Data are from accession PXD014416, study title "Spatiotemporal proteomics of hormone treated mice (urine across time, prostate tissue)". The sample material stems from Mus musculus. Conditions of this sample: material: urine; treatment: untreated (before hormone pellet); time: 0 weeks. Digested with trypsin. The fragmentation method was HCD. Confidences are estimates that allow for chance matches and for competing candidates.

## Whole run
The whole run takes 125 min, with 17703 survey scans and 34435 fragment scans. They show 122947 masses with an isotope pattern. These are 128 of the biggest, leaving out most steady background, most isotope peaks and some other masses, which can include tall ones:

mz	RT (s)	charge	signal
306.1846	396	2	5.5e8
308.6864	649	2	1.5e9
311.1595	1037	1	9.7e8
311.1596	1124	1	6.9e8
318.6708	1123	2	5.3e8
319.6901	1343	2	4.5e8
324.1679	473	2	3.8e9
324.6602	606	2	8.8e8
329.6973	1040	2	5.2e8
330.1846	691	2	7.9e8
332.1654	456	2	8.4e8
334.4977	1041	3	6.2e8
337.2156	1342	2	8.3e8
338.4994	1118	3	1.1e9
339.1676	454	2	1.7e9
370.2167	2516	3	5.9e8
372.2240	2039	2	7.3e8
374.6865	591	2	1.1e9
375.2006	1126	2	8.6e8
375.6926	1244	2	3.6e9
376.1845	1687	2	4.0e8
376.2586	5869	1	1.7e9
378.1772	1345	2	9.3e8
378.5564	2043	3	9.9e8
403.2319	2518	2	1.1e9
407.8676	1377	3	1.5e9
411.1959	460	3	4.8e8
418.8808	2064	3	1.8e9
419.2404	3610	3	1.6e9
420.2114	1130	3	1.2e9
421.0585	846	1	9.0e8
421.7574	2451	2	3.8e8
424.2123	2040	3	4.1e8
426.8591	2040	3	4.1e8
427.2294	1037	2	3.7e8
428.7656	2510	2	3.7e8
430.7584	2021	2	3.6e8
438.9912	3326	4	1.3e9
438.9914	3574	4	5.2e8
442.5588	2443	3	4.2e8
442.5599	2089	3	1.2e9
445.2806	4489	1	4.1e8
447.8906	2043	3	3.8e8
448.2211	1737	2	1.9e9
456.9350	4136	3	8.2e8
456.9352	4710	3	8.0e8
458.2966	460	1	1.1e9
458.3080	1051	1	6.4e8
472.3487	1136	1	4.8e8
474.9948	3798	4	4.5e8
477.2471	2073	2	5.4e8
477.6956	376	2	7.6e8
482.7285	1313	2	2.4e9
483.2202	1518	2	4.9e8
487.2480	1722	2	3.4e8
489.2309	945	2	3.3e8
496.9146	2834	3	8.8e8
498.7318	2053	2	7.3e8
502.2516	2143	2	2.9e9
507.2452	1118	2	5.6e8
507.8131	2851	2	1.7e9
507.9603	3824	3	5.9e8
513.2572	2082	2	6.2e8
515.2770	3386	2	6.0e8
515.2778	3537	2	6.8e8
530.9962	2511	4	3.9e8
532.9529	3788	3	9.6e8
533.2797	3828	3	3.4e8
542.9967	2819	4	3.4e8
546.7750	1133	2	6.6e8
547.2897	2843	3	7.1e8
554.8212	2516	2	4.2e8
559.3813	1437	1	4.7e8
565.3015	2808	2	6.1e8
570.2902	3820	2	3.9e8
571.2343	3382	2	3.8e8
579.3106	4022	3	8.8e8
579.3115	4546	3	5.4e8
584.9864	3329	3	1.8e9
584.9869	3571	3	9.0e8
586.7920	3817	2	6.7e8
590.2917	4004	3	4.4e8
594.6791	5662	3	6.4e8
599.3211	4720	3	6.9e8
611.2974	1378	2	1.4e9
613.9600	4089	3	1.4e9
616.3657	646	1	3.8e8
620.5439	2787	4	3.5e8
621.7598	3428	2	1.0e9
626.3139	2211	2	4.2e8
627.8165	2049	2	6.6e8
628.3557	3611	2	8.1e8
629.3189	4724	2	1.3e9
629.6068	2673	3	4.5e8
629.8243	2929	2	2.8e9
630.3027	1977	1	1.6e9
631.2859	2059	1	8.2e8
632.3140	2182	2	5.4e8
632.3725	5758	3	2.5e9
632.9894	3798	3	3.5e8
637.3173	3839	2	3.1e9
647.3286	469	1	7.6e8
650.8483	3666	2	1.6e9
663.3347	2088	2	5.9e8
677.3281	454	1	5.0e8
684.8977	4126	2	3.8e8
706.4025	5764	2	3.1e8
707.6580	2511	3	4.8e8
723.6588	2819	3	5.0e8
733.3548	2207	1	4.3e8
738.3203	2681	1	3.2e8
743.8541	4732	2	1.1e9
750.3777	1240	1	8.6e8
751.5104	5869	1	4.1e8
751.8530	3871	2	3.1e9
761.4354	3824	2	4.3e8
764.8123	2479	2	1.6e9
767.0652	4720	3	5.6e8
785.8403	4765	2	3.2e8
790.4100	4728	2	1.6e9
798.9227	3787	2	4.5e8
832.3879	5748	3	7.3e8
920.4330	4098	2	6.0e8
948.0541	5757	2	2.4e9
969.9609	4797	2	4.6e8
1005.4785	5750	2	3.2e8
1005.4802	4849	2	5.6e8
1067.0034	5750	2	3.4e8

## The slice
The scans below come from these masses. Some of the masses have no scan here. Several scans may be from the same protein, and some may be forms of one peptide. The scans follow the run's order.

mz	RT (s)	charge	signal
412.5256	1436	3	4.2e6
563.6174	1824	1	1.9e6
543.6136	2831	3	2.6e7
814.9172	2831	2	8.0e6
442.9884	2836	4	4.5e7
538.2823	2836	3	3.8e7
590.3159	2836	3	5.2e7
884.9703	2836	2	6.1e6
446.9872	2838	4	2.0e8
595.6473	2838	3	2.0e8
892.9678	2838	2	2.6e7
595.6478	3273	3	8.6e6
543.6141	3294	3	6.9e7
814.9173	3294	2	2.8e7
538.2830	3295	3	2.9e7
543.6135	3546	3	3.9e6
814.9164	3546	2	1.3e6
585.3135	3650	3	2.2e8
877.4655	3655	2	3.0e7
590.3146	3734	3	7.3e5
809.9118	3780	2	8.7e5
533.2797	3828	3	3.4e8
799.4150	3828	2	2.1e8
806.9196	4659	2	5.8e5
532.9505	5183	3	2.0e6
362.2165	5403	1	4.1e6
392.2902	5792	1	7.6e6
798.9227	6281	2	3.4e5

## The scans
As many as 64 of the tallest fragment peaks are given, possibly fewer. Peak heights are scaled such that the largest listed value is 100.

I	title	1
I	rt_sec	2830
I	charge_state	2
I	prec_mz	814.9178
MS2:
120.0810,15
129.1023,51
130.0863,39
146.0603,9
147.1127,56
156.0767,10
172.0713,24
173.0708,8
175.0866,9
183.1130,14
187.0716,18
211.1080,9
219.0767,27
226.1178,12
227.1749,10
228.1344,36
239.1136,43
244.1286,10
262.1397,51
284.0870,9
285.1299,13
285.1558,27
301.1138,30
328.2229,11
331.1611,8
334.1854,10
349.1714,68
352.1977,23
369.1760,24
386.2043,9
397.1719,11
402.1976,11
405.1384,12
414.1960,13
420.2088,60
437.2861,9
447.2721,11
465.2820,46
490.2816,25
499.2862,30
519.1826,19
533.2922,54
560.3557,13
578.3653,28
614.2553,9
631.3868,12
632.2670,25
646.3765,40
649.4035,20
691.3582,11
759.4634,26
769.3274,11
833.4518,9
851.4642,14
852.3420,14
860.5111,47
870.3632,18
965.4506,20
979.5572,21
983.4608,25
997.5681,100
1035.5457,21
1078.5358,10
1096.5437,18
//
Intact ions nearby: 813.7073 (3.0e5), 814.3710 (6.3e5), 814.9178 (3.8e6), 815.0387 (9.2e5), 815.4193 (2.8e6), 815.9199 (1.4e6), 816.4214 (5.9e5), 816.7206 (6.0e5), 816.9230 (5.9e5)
Peak annotations:
- 129.1023: y1-18
- 130.0863: y1-17
- 147.1127: y1
- 172.0713: int(NG)
- 187.0716: int(GE)
- 211.1080: b2-17
- 227.1749: int(II)
- 228.1344: b2
- 239.1136: int(HT)
- 244.1286: y2-18
- 262.1397: y2
- 285.1558: b3
- 301.1138: int(NGE)
- 328.2229: int(TII)
- 331.1611: y3-18
- 334.1854: int(HTI-18)
- 349.1714: y3
- 352.1977: int(HTI)
- 386.2043: a4
- 397.1719: b4-17
- 402.1976: y4-18
- 405.1384: int(GEW(diox))
- 414.1960: b4
- 420.2088: y4
- 465.2820: int(HTII)
- 490.2816: y9-18^2
- 499.2862: y9^2
- 519.1826: int(NGEW(diox))
- 533.2922: y5
- 614.2553: b5-18
- 632.2670: b5
- 646.3765: y6
- 759.4634: y7
- 769.3274: b6
- 860.5111: y8
- 965.4506: b8-18
- 979.5572: y9-18
- 983.4608: b8
- 997.5681: y9
- 1078.5358: b9-18
- 1096.5437: b9
Putative IDs:
  INGEW(diox)HTIILASDK, probability 90%

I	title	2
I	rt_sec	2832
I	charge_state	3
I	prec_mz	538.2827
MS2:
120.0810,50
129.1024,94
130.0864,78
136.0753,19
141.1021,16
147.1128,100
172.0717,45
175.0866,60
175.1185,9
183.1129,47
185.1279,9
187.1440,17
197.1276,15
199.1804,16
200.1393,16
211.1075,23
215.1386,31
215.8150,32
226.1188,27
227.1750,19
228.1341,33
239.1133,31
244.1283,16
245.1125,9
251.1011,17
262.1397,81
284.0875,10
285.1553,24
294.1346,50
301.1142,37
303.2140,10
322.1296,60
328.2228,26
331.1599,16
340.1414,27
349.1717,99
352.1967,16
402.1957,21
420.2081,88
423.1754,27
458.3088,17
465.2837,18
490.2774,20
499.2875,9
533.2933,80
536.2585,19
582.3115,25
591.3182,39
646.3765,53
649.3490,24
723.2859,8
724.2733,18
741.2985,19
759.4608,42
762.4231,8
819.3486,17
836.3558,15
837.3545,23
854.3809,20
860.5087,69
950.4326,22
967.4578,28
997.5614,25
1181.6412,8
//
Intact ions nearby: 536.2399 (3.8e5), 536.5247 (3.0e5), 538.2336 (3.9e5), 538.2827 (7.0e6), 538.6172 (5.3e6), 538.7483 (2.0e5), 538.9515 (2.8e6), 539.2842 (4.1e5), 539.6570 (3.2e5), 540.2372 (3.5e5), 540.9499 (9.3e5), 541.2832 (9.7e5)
Against scan 1, the neutral mass is about 15.99 Da lighter. The peaks in common include scan 1's y3, y4, y5, y6, y7, y8, y9 and y9^2. Moved by the same mass: that scan's b8 to 967.4578.
Peak annotations:
- 129.1024: y1-18
- 130.0864: y1-17
- 147.1128: y1
- 172.0717: int(NG)
- 175.0866: y3^2
- 185.1279: int(LA)
- 187.1440: int(TI-28)
- 197.1276: int(TI-18)
- 199.1804: int(II-28)
- 200.1393: a2
- 211.1075: b2-17
- 215.1386: int(TI)
- 227.1750: int(II)
- 228.1341: b2
- 239.1133: int(HT)
- 244.1283: y2-18
- 245.1125: y2-17
- 262.1397: y2
- 285.1553: b3
- 301.1142: int(NGE)
- 328.2228: int(TII)
- 331.1599: y3-18
- 340.1414: int(W(ox)H)
- 349.1717: y3
- 352.1967: int(HTI)
- 402.1957: y4-18
- 420.2081: y4
- 465.2837: int(HTII)
- 490.2774: y9-18^2
- 499.2875: y9^2
- 533.2933: y5
- 591.3182: y10-18^2
- 646.3765: y6
- 759.4608: y7
- 837.3545: b7-17
- 854.3809: b7
- 860.5087: y8
- 950.4326: b8-17
- 967.4578: b8
- 997.5614: y9
- 1181.6412: y10-18
Putative IDs:
  INGEW(ox)HTIILASDK, probability 75%

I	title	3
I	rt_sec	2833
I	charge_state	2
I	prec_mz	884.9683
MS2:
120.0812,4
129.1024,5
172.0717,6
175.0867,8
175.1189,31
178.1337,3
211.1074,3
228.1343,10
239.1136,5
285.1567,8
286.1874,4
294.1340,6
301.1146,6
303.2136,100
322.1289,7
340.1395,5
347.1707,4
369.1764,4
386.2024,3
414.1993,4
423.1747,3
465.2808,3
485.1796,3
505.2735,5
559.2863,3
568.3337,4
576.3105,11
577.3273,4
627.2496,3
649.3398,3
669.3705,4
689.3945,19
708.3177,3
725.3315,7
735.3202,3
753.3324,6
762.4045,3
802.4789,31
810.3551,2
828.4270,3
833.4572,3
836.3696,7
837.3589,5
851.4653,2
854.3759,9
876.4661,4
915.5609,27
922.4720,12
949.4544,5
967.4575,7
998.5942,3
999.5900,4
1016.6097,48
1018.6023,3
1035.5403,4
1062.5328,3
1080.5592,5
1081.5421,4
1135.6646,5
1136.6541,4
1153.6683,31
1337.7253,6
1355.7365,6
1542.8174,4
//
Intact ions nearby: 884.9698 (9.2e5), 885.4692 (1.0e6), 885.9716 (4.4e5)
Against scan 1, the neutral mass is about 140.10 Da heavier. Shared peaks include that scan's b2, b3 and b4.
Peak annotations:
- 172.0717: int(NG)
- 175.1189: y1
- 211.1074: b2-17
- 228.1343: b2
- 239.1136: int(HT)
- 285.1567: b3
- 286.1874: y2-17
- 301.1146: int(NGE)
- 303.2136: y2
- 340.1395: int(W(ox)H)
- 386.2024: a4
- 414.1993: b4
- 465.2808: int(HTII)
- 505.2735: y4
- 559.2863: y5-17
- 568.3337: y10-18^2
- 576.3105: y5
- 669.3705: y11-18^2
- 689.3945: y6
- 725.3315: a6
- 735.3202: b6-18
- 753.3324: b6
- 762.4045: y13-18^2
- 802.4789: y7
- 828.4270: y14^2
- 836.3696: b7-18
- 837.3589: b7-17
- 854.3759: b7
- 876.4661: precursor-17^2
- 915.5609: y8
- 949.4544: b8-18
- 967.4575: b8
- 998.5942: y9-18
- 999.5900: y9-17
- 1016.6097: y9
- 1062.5328: b9-18
- 1135.6646: y10-18
- 1153.6683: y10
- 1337.7253: y11-18
- 1355.7365: y11
Putative IDs:
  INGEW(ox)HTIILASDKR, probability 90%

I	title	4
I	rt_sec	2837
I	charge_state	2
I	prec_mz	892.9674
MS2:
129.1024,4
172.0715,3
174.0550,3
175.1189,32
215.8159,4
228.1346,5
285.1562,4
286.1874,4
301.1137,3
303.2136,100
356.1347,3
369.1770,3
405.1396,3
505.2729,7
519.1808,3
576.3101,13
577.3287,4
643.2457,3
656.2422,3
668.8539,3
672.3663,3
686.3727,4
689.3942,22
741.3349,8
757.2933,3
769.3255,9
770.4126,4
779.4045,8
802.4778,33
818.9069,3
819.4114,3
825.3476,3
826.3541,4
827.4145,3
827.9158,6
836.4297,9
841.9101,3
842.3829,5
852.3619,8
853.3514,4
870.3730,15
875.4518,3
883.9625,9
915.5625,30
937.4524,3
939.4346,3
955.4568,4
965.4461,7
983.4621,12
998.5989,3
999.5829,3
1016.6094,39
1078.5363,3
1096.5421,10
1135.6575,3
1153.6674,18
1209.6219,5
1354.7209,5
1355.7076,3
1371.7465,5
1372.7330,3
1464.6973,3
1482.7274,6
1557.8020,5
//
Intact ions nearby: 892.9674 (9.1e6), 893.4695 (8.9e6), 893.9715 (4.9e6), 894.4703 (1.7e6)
Compared with scan 1, this peptide measures about 156.10 Da heavier. Shared peaks include scan 1's b2, b3, b6, b8 and b9. Shifted by that mass: that scan's y1 to 303.2136 (y2 here), y3 to 505.2729 (y4 here), y4 to 576.3101 (y5 here), y5 to 689.3942 (y6 here), y6 to 802.4778 (y7 here).
Peak annotations:
- 172.0715: int(NG)
- 175.1189: y1
- 228.1346: b2
- 285.1562: b3
- 286.1874: y2-17
- 301.1137: int(NGE)
- 303.2136: y2
- 356.1347: int(W(diox)H)
- 405.1396: int(GEW(diox))
- 505.2729: y4
- 519.1808: int(NGEW(diox))
- 576.3101: y5
- 672.3663: y6-17
- 686.3727: y11^2
- 689.3942: y6
- 741.3349: a6
- 769.3255: b6
- 779.4045: y13^2
- 802.4778: y7
- 827.4145: y14-18^2
- 827.9158: y14-17^2
- 836.4297: y14^2
- 842.3829: a7
- 852.3619: b7-18
- 853.3514: b7-17
- 870.3730: b7
- 883.9625: precursor-18^2
- 915.5625: y8
- 955.4568: a8
- 965.4461: b8-18
- 983.4621: b8
- 998.5989: y9-18
- 999.5829: y9-17
- 1016.6094: y9
- 1078.5363: b9-18
- 1096.5421: b9
- 1135.6575: y10-18
- 1153.6674: y10
- 1209.6219: b10
- 1354.7209: y11-17
- 1371.7465: y11
- 1482.7274: b13
- 1557.8020: y13
Putative IDs:
  INGEW(diox)HTIILASDKR, probability 90%

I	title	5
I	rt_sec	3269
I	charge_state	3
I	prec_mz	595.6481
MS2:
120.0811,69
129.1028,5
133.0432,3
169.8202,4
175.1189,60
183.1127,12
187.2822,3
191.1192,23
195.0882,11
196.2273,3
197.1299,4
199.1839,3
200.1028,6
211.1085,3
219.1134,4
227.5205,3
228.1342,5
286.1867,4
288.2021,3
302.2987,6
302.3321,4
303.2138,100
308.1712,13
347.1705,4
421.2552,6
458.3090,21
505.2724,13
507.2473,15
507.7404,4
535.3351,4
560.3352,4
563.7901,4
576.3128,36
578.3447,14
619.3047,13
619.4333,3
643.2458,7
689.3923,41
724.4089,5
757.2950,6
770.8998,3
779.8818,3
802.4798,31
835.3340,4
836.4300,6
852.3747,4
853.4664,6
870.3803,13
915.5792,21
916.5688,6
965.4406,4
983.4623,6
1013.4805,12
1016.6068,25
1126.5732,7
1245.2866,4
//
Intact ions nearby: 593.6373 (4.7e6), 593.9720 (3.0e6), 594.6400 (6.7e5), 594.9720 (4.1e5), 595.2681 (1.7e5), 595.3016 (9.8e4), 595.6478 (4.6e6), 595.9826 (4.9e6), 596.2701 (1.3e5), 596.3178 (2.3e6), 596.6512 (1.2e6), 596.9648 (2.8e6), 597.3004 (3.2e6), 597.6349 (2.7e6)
Same neutral mass as scan 4, in a different charge state, but 7 min later. Shared peaks include that scan's y2, y4, y5, y6, y7, y8, y9 and y14^2.
Peak annotations:
- 175.1189: y1
- 211.1085: b2-17
- 228.1342: b2
- 286.1867: y2-17
- 303.2138: y2
- 505.2724: y4
- 576.3128: y5
- 689.3923: y6
- 770.8998: y13-17^2
- 802.4798: y7
- 836.4300: y14^2
- 852.3747: b7-18
- 870.3803: b7
- 915.5792: y8
- 965.4406: b8-18
- 983.4623: b8
- 1016.6068: y9
Putative IDs:
  INGEW(diox)HTIILASDKR, probability 85%

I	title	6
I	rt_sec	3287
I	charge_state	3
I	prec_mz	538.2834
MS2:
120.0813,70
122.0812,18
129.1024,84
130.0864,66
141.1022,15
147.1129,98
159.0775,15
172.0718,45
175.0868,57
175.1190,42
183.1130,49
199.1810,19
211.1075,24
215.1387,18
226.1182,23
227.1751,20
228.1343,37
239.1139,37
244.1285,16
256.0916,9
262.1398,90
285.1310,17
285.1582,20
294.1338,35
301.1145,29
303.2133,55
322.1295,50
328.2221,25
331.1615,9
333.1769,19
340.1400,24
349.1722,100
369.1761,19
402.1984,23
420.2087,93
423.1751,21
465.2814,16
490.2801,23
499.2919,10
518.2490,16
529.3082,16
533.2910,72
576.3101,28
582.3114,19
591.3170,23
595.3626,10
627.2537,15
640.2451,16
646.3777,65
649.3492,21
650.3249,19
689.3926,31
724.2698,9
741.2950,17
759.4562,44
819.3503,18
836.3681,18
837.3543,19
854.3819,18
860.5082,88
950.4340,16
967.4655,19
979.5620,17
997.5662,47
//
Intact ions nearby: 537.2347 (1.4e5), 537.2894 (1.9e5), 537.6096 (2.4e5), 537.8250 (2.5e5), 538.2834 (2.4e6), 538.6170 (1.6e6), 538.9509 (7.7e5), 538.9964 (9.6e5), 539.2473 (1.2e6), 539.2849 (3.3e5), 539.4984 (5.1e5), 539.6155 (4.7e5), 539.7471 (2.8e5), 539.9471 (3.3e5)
Compared with scan 3, the neutral mass is about 156.09 Da lighter. Recurring here: that scan's b2, b3, b7 and b8. Shifted by that mass: scan 3's y4 to 349.1722 (y3 here), y5 to 420.2087 (y4 here), y6 to 533.2910 (y5 here), y7 to 646.3777 (y6 here), y8 to 759.4562 (y7 here).
Peak annotations:
- 129.1024: y1-18
- 130.0864: y1-17
- 147.1129: y1
- 159.0775: int(AS)
- 172.0718: int(NG)
- 175.0868: y3^2
- 199.1810: int(II-28)
- 211.1075: b2-17
- 215.1387: int(TI)
- 227.1751: int(II)
- 228.1343: b2
- 239.1139: int(HT)
- 244.1285: y2-18
- 262.1398: y2
- 285.1582: b3
- 301.1145: int(NGE)
- 328.2221: int(TII)
- 331.1615: y3-18
- 340.1400: int(W(ox)H)
- 349.1722: y3
- 402.1984: y4-18
- 420.2087: y4
- 465.2814: int(HTII)
- 490.2801: y9-18^2
- 499.2919: y9^2
- 533.2910: y5
- 591.3170: y10-18^2
- 646.3777: y6
- 759.4562: y7
- 836.3681: b7-18
- 837.3543: b7-17
- 854.3819: b7
- 860.5082: y8
- 950.4340: b8-17
- 967.4655: b8
- 979.5620: y9-18
- 997.5662: y9
Putative IDs:
  INGEW(ox)HTIILASDK, probability 70%

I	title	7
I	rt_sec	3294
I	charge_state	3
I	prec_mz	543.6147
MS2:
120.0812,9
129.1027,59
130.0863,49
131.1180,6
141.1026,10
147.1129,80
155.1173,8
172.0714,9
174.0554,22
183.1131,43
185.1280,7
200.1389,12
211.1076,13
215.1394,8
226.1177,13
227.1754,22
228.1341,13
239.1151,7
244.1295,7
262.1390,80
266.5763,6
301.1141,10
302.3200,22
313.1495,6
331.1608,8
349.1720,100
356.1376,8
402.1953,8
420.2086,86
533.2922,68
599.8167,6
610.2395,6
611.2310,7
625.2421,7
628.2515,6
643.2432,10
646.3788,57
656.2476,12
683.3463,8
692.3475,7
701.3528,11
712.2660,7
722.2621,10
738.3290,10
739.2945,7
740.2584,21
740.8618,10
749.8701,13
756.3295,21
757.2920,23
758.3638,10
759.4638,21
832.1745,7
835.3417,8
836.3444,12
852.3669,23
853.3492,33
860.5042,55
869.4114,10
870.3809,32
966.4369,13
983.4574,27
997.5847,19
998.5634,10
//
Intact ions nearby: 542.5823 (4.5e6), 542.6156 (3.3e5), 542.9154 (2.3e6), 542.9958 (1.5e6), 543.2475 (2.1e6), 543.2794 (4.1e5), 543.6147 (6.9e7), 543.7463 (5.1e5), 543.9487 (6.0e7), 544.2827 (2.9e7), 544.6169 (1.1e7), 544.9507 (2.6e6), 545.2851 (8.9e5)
Same neutral mass as scan 1, at another charge, but 8 min later. The peaks in common include scan 1's y1, y2, y3, y4, y5, y6, y7 and y8.
Peak annotations:
- 129.1027: y1-18
- 130.0863: y1-17
- 147.1129: y1
- 172.0714: int(NG)
- 185.1280: int(LA)
- 200.1389: a2
- 211.1076: b2-17
- 215.1394: int(TI)
- 227.1754: int(II)
- 228.1341: b2
- 239.1151: int(HT)
- 244.1295: y2-18
- 262.1390: y2
- 301.1141: int(NGE)
- 331.1608: y3-18
- 349.1720: y3
- 356.1376: int(W(diox)H)
- 402.1953: y4-18
- 420.2086: y4
- 533.2922: y5
- 646.3788: y6
- 692.3475: y12-18^2
- 701.3528: y12^2
- 749.8701: y13-17^2
- 759.4638: y7
- 852.3669: b7-18
- 853.3492: b7-17
- 860.5042: y8
- 870.3809: b7
- 966.4369: b8-17
- 983.4574: b8
Putative IDs:
  INGEW(diox)HTIILASDK, probability 85%

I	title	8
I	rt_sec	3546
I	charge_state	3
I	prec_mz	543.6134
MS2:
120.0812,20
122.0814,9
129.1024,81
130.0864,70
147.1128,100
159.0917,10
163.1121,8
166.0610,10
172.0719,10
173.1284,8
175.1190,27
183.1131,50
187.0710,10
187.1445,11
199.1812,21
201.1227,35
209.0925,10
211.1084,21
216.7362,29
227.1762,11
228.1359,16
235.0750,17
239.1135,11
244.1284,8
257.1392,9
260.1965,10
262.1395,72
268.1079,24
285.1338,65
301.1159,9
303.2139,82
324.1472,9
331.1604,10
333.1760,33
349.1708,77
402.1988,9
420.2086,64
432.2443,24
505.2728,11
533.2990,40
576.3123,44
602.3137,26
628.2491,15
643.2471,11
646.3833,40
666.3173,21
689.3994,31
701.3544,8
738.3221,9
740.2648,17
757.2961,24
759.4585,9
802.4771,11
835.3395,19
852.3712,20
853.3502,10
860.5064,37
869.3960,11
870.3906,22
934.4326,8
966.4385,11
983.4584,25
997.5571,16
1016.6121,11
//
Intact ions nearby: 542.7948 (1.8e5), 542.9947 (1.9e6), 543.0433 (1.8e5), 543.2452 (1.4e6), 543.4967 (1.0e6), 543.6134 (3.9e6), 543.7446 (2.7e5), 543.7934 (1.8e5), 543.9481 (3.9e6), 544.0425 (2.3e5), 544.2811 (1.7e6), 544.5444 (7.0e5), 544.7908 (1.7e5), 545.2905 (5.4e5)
Same neutral mass as scan 1, at another charge, but 12 min later. Shared peaks include that scan's y2, y3, y4, y5, y6, y7, y8 and y9.
Peak annotations:
- 129.1024: y1-18
- 130.0864: y1-17
- 147.1128: y1
- 159.0917: immonium W
- 172.0719: int(NG)
- 187.0710: int(GE)
- 199.1812: int(II-28)
- 211.1084: b2-17
- 227.1762: int(II)
- 228.1359: b2
- 239.1135: int(HT)
- 244.1284: y2-18
- 262.1395: y2
- 301.1159: int(NGE)
- 331.1604: y3-18
- 349.1708: y3
- 402.1988: y4-18
- 420.2086: y4
- 533.2990: y5
- 646.3833: y6
- 701.3544: y12^2
- 759.4585: y7
- 852.3712: b7-18
- 853.3502: b7-17
- 860.5064: y8
- 966.4385: b8-17
- 983.4584: b8
- 997.5571: y9
Putative IDs:
  INGEW(diox)HTIILASDK, probability 85%

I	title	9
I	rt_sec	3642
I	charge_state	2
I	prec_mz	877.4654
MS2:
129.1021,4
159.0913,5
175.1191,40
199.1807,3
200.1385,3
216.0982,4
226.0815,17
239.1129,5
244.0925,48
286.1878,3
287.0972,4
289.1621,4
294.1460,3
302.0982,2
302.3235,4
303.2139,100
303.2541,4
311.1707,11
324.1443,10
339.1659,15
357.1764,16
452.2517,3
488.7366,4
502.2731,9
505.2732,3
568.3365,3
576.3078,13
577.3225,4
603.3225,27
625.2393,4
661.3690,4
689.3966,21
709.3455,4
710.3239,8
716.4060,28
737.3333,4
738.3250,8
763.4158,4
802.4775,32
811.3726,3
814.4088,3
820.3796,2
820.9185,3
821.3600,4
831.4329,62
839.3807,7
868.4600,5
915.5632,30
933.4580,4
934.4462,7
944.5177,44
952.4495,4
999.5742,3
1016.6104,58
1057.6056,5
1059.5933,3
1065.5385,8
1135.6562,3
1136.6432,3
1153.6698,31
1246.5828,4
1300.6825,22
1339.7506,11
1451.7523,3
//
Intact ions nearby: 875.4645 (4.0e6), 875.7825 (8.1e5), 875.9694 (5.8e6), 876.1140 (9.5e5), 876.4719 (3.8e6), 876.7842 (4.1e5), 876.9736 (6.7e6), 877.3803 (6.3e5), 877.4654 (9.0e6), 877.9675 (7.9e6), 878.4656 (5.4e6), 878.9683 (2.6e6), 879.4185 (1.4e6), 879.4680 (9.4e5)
Compared with scan 3, the neutral mass is about 15.01 Da lighter. Recurring here: that scan's y2, y4, y5, y6, y7, y8, y9 and y10. Moved by the same mass, divided by the ion's charge: scan 3's b6 to 738.3250, b8 to 952.4495, y14^2 to 820.9185.
Peak annotations:
- 159.0913: immonium W
- 175.1191: y1
- 239.1129: int(HT)
- 286.1878: y2-17
- 302.0982: int(N(deam)GE)
- 303.2139: y2
- 324.1443: int(WH)
- 505.2732: y4
- 568.3365: y10-18^2
- 576.3078: y5
- 661.3690: y11-18^2
- 689.3966: y6
- 710.3239: a6
- 738.3250: b6
- 763.4158: y13^2
- 802.4775: y7
- 820.9185: y14^2
- 821.3600: b7-18
- 868.4600: precursor-18^2
- 915.5632: y8
- 934.4462: b8-18
- 952.4495: b8
- 1016.6104: y9
- 1065.5385: b9
- 1135.6562: y10-18
- 1136.6432: y10-17
- 1153.6698: y10
- 1339.7506: y11
- 1451.7523: y12-17
Putative IDs:
  IN(deam)GEWHTIILASDKR, probability 99%

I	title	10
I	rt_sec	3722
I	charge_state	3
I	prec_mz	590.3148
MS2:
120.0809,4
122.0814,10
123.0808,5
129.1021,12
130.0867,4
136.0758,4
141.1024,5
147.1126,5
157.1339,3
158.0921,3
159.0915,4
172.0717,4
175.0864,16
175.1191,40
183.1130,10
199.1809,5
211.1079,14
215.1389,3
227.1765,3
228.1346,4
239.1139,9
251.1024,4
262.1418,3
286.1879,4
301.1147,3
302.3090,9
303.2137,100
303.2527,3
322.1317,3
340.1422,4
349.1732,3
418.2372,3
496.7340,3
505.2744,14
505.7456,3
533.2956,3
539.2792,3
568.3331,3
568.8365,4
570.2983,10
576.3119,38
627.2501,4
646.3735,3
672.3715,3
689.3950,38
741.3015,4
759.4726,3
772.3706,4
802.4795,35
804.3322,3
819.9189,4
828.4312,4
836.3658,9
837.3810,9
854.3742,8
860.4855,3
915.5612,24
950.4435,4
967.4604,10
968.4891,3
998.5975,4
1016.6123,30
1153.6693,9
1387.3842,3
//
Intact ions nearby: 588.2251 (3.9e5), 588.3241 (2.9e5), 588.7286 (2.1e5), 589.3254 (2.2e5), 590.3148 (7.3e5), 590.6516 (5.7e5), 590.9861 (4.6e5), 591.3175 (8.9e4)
The same neutral mass as scan 3, at another charge, but 15 min later. The peaks in common include scan 3's y4, y5, y6, y7, y8, y9, y10 and y14^2.
Peak annotations:
- 158.0921: y1-17
- 159.0915: immonium W
- 172.0717: int(NG)
- 175.1191: y1
- 199.1809: int(II-28)
- 211.1079: b2-17
- 215.1389: int(TI)
- 227.1765: int(II)
- 228.1346: b2
- 239.1139: int(HT)
- 286.1879: y2-17
- 301.1147: int(NGE)
- 303.2137: y2
- 340.1422: int(W(ox)H)
- 418.2372: y3
- 505.2744: y4
- 568.3331: y10-18^2
- 568.8365: y10-18^2+i
- 576.3119: y5
- 672.3715: y6-17
- 689.3950: y6
- 802.4795: y7
- 819.9189: y14-17^2
- 828.4312: y14^2
- 836.3658: b7-18
- 854.3742: b7
- 915.5612: y8
- 950.4435: b8-17
- 967.4604: b8
- 998.5975: y9-18
- 1016.6123: y9
- 1153.6693: y10
Putative IDs:
  INGEW(ox)HTIILASDKR, probability 70%

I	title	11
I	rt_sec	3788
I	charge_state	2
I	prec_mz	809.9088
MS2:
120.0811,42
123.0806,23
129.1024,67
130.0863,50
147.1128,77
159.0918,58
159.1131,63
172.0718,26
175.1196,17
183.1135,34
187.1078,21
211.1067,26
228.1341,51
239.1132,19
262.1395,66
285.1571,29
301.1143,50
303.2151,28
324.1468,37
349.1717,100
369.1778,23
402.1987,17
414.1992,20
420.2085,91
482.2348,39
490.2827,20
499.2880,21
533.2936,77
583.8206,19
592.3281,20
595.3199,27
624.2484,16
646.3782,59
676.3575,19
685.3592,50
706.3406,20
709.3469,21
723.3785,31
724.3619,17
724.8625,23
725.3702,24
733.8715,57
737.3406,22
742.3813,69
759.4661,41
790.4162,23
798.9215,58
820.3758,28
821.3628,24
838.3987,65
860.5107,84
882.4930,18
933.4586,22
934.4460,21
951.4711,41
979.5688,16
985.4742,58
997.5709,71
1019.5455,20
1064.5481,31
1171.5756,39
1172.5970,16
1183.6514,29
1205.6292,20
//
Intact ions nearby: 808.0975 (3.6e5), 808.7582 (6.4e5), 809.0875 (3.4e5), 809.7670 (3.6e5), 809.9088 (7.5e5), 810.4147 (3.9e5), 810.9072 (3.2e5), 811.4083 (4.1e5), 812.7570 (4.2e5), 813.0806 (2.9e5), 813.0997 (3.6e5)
Peak annotations: no assignments
Putative IDs: no peptide assigned

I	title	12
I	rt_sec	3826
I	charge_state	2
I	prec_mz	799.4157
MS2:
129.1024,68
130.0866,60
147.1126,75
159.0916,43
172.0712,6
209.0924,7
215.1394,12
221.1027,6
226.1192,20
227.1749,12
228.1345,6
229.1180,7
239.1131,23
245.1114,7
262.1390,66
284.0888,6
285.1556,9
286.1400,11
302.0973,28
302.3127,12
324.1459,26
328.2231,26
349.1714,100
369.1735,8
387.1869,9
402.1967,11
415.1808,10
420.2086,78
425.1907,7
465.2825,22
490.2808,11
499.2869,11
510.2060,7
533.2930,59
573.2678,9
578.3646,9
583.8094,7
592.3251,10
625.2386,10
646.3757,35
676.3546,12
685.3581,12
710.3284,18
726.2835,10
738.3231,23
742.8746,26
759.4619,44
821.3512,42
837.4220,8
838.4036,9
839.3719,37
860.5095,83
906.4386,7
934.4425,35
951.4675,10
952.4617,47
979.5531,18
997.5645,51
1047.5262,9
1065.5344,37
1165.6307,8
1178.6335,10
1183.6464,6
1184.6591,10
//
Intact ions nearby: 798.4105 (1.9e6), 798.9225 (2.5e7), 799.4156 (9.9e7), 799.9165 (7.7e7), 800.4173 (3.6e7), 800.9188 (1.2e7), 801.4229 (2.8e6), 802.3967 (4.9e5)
Compared with scan 9, the neutral mass is about 156.10 Da lighter. Shared peaks include that scan's b6, b8 and b9. Shifted by that mass: scan 9's y2 to 147.1126 (y1 here), y4 to 349.1714 (y3 here), y5 to 420.2086 (y4 here), y6 to 533.2930 (y5 here), y7 to 646.3757 (y6 here).
Peak annotations:
- 129.1024: y1-18
- 130.0866: y1-17
- 147.1126: y1
- 159.0916: immonium W
- 215.1394: int(TI)
- 221.1027: int(HT-18)
- 227.1749: int(II)
- 229.1180: b2
- 239.1131: int(HT)
- 245.1114: y2-17
- 262.1390: y2
- 284.0888: int(N(deam)GE-18)
- 286.1400: b3
- 302.0973: int(N(deam)GE)
- 324.1459: int(WH)
- 328.2231: int(TII)
- 349.1714: y3
- 387.1869: a4
- 402.1967: y4-18
- 415.1808: b4
- 420.2086: y4
- 425.1907: int(WHT)
- 465.2825: int(HTII)
- 490.2808: y9-18^2
- 499.2869: y9^2
- 510.2060: int(GEWH)
- 533.2930: y5
- 583.8094: y10-17^2
- 592.3251: y10^2
- 646.3757: y6
- 676.3546: y12-18^2
- 685.3581: y12^2
- 710.3284: a6
- 738.3231: b6
- 742.8746: y13^2
- 759.4619: y7
- 821.3512: b7-18
- 839.3719: b7
- 860.5095: y8
- 934.4425: b8-18
- 952.4617: b8
- 979.5531: y9-18
- 997.5645: y9
- 1047.5262: b9-18
- 1065.5344: b9
- 1165.6307: y10-18
- 1183.6464: y10
Putative IDs:
  IN(deam)GEWHTIILASDK, probability 99%

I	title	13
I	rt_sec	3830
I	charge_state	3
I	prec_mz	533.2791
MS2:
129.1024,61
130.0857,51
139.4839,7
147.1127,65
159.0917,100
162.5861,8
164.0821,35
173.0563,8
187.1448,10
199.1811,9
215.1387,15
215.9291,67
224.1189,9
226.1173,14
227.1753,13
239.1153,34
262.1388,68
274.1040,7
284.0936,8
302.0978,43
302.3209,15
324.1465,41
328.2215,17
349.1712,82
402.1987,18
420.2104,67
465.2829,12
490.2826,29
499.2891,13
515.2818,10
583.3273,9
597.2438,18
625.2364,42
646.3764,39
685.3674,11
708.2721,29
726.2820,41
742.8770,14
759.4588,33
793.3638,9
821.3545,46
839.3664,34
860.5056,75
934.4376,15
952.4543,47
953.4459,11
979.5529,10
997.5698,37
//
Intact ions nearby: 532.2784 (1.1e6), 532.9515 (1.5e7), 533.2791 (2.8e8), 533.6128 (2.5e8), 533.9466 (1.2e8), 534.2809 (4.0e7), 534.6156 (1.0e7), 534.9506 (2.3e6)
The same neutral mass as scan 12, in a different charge state and at about the same time. Recurring here: that scan's y4, y6, y7, y8, y9, y9^2, y12^2 and y13^2.
Peak annotations:
- 129.1024: y1-18
- 130.0857: y1-17
- 147.1127: y1
- 159.0917: immonium W
- 173.0563: int(N(deam)G)
- 187.1448: int(TI-28)
- 199.1811: int(II-28)
- 215.1387: int(TI)
- 227.1753: int(II)
- 239.1153: int(HT)
- 262.1388: y2
- 274.1040: int(ASD)
- 302.0978: int(N(deam)GE)
- 324.1465: int(WH)
- 328.2215: int(TII)
- 349.1712: y3
- 402.1987: y4-18
- 420.2104: y4
- 465.2829: int(HTII)
- 490.2826: y9-18^2
- 499.2891: y9^2
- 515.2818: y5-18
- 583.3273: y10-18^2
- 646.3764: y6
- 685.3674: y12^2
- 742.8770: y13^2
- 759.4588: y7
- 821.3545: b7-18
- 839.3664: b7
- 860.5056: y8
- 934.4376: b8-18
- 952.4543: b8
- 979.5529: y9-18
- 997.5698: y9
Putative IDs:
  IN(deam)GEWHTIILASDK, probability 98%

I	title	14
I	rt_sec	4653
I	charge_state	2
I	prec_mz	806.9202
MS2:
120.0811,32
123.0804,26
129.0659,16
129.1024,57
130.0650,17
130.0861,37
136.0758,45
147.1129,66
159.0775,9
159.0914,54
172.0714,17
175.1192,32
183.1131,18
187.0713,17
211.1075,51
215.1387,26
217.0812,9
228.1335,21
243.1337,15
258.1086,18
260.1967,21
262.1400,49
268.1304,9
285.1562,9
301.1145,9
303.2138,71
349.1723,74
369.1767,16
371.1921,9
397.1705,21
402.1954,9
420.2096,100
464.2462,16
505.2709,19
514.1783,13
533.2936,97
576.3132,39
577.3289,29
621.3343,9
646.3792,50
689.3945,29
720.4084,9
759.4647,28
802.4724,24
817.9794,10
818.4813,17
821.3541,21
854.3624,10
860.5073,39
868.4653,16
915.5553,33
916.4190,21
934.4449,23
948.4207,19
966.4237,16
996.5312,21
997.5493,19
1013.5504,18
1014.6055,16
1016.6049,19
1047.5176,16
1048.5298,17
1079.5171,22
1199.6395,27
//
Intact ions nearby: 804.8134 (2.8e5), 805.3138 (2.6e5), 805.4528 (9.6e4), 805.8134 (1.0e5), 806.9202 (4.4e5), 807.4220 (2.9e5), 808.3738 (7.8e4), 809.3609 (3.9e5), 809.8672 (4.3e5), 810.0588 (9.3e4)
Against scan 3, the neutral mass is about 156.10 Da lighter. The peaks in common include scan 3's b2 and b3. Moved by the same mass: that scan's y2 to 147.1129 (y1 here), y4 to 349.1723 (y3 here), y5 to 420.2096 (y4 here), y6 to 533.2936 (y5 here), y7 to 646.3792 (y6 here).
Peak annotations:
- 129.1024: y1-18
- 130.0861: y1-17
- 147.1129: y1
- 159.0775: int(AS)
- 159.0914: immonium W
- 172.0714: int(NG)
- 187.0713: int(GE)
- 211.1075: b2-17
- 215.1387: int(TI)
- 228.1335: b2
- 262.1400: y2
- 268.1304: b3-17
- 285.1562: b3
- 301.1145: int(NGE)
- 349.1723: y3
- 397.1705: b4-17
- 402.1954: y4-18
- 420.2096: y4
- 533.2936: y5
- 646.3792: y6
- 759.4647: y7
- 860.5073: y8
- 996.5312: y9-17
- 1013.5504: y9
- 1199.6395: y10
Putative IDs:
  INGEWH(ox)TIILASDK, probability 60%
  INGEW(ox)HTIILASDK, probability 15%
The fragments leave the site open.

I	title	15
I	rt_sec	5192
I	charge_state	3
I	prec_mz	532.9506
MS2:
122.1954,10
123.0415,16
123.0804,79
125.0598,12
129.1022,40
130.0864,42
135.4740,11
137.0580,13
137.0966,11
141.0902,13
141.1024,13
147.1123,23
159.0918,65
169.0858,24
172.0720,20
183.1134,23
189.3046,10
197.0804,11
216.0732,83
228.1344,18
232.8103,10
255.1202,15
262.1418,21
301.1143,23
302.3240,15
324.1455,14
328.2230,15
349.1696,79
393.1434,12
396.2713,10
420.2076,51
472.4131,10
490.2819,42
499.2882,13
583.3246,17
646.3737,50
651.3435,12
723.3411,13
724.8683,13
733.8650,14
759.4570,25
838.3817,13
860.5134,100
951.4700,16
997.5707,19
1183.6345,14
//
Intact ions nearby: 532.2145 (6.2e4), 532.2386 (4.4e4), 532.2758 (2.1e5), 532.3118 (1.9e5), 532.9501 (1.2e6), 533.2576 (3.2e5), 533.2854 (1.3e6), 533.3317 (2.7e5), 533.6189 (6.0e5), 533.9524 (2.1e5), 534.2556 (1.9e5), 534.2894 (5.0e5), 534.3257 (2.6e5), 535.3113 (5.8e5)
Against scan 13, the neutral mass is about 0.99 Da lighter. Recurring here: that scan's y2, y3, y4, y6, y7, y8, y9 and y9^2. Moved by the same mass: that scan's b7 to 838.3817, b8 to 951.4700.
Peak annotations:
- 129.1022: y1-18
- 130.0864: y1-17
- 147.1123: y1
- 159.0918: immonium W
- 172.0720: int(NG)
- 228.1344: b2
- 262.1418: y2
- 301.1143: int(NGE)
- 324.1455: int(WH)
- 328.2230: int(TII)
- 349.1696: y3
- 420.2076: y4
- 490.2819: y9-18^2
- 499.2882: y9^2
- 583.3246: y10-18^2
- 646.3737: y6
- 733.8650: y13-17^2
- 759.4570: y7
- 838.3817: b7
- 860.5134: y8
- 951.4700: b8
- 997.5707: y9
- 1183.6345: y10
Putative IDs:
  INGEWHTIILASDK, probability 99%

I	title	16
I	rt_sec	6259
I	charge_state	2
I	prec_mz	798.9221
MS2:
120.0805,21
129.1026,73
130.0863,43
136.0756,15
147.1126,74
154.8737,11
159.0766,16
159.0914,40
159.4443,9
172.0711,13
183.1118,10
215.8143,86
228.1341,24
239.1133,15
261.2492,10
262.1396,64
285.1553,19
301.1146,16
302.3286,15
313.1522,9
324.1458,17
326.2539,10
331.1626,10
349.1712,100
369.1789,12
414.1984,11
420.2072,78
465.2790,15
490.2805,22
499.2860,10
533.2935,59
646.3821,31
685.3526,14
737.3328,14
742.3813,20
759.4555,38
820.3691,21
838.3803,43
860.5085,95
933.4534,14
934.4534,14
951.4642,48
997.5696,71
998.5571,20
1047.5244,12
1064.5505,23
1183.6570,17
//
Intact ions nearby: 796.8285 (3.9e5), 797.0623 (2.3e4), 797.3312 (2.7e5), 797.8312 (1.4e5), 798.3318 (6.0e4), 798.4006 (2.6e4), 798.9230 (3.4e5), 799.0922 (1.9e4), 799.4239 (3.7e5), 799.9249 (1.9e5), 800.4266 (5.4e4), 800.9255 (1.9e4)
The same neutral mass as scan 15, in a different charge state, but 18 min later. The peaks in common include that scan's y3, y4, y6, y7, y8, y9, y9^2 and y10.
Peak annotations:
- 129.1026: y1-18
- 130.0863: y1-17
- 147.1126: y1
- 159.0766: int(AS)
- 159.0914: immonium W
- 172.0711: int(NG)
- 228.1341: b2
- 239.1133: int(HT)
- 262.1396: y2
- 285.1553: b3
- 301.1146: int(NGE)
- 324.1458: int(WH)
- 331.1626: y3-18
- 349.1712: y3
- 414.1984: b4
- 420.2072: y4
- 465.2790: int(HTII)
- 490.2805: y9-18^2
- 499.2860: y9^2
- 533.2935: y5
- 646.3821: y6
- 685.3526: y12^2
- 737.3328: b6
- 742.3813: y13^2
- 759.4555: y7
- 820.3691: b7-18
- 838.3803: b7
- 860.5085: y8
- 933.4534: b8-18
- 934.4534: b8-17
- 951.4642: b8
- 997.5696: y9
- 1047.5244: b9-17
- 1064.5505: b9
- 1183.6570: y10
Putative IDs:
  INGEWHTIILASDK, probability 99%

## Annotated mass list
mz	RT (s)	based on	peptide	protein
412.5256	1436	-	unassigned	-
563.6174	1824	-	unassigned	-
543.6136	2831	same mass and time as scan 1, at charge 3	INGEW(diox)HTIILASDK	Mup11 (or a close relative)
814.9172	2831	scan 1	INGEW(diox)HTIILASDK	Mup11 (or a close relative)
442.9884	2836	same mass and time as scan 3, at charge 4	INGEW(ox)HTIILASDKR	Mup11 (or a close relative)
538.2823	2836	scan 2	INGEW(ox)HTIILASDK (uncertain)	Mup11 (or a close relative), if the peptide is right
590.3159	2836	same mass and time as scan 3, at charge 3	INGEW(ox)HTIILASDKR	Mup11 (or a close relative)
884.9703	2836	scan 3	INGEW(ox)HTIILASDKR	Mup11 (or a close relative)
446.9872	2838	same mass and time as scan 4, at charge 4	INGEW(diox)HTIILASDKR	Mup11 (or a close relative)
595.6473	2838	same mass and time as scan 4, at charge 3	INGEW(diox)HTIILASDKR	Mup11 (or a close relative)
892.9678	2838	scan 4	INGEW(diox)HTIILASDKR	Mup11 (or a close relative)
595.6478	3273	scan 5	INGEW(diox)HTIILASDKR	Mup11 (or a close relative)
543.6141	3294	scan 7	INGEW(diox)HTIILASDK	Mup11 (or a close relative)
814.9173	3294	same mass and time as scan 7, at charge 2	INGEW(diox)HTIILASDK	Mup11 (or a close relative)
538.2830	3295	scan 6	INGEW(ox)HTIILASDK (uncertain)	Mup11 (or a close relative), if the peptide is right
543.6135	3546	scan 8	INGEW(diox)HTIILASDK	Mup11 (or a close relative)
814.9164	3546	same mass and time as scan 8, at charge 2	INGEW(diox)HTIILASDK	Mup11 (or a close relative)
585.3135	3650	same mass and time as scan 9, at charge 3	IN(deam)GEWHTIILASDKR	Mup11 (or a close relative)
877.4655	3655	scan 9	IN(deam)GEWHTIILASDKR	Mup11 (or a close relative)
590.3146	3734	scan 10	INGEW(ox)HTIILASDKR (uncertain)	Mup11 (or a close relative), if the peptide is right
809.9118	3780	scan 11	unassigned	-
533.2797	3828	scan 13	IN(deam)GEWHTIILASDK	Mup11 (or a close relative)
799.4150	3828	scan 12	IN(deam)GEWHTIILASDK	Mup11 (or a close relative)
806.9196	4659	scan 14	INGEWH(ox)TIILASDK (uncertain)	Mup11 (or a close relative), if the peptide is right
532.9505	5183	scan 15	INGEWHTIILASDK	Mup11 (or a close relative)
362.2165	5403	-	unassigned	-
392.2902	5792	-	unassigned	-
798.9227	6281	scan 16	INGEWHTIILASDK	Mup11 (or a close relative)

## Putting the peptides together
- Scans 1, 3, 4, 5, 7, 8, 9, 12, 13, 15 and 16: 2 peptides of Major urinary protein 11 (Mup11, P04938). These scans cover residues 34-48 of its 181 residues. Each could also come from a close relative. Scans 2, 6, 10 and 14 may belong here too.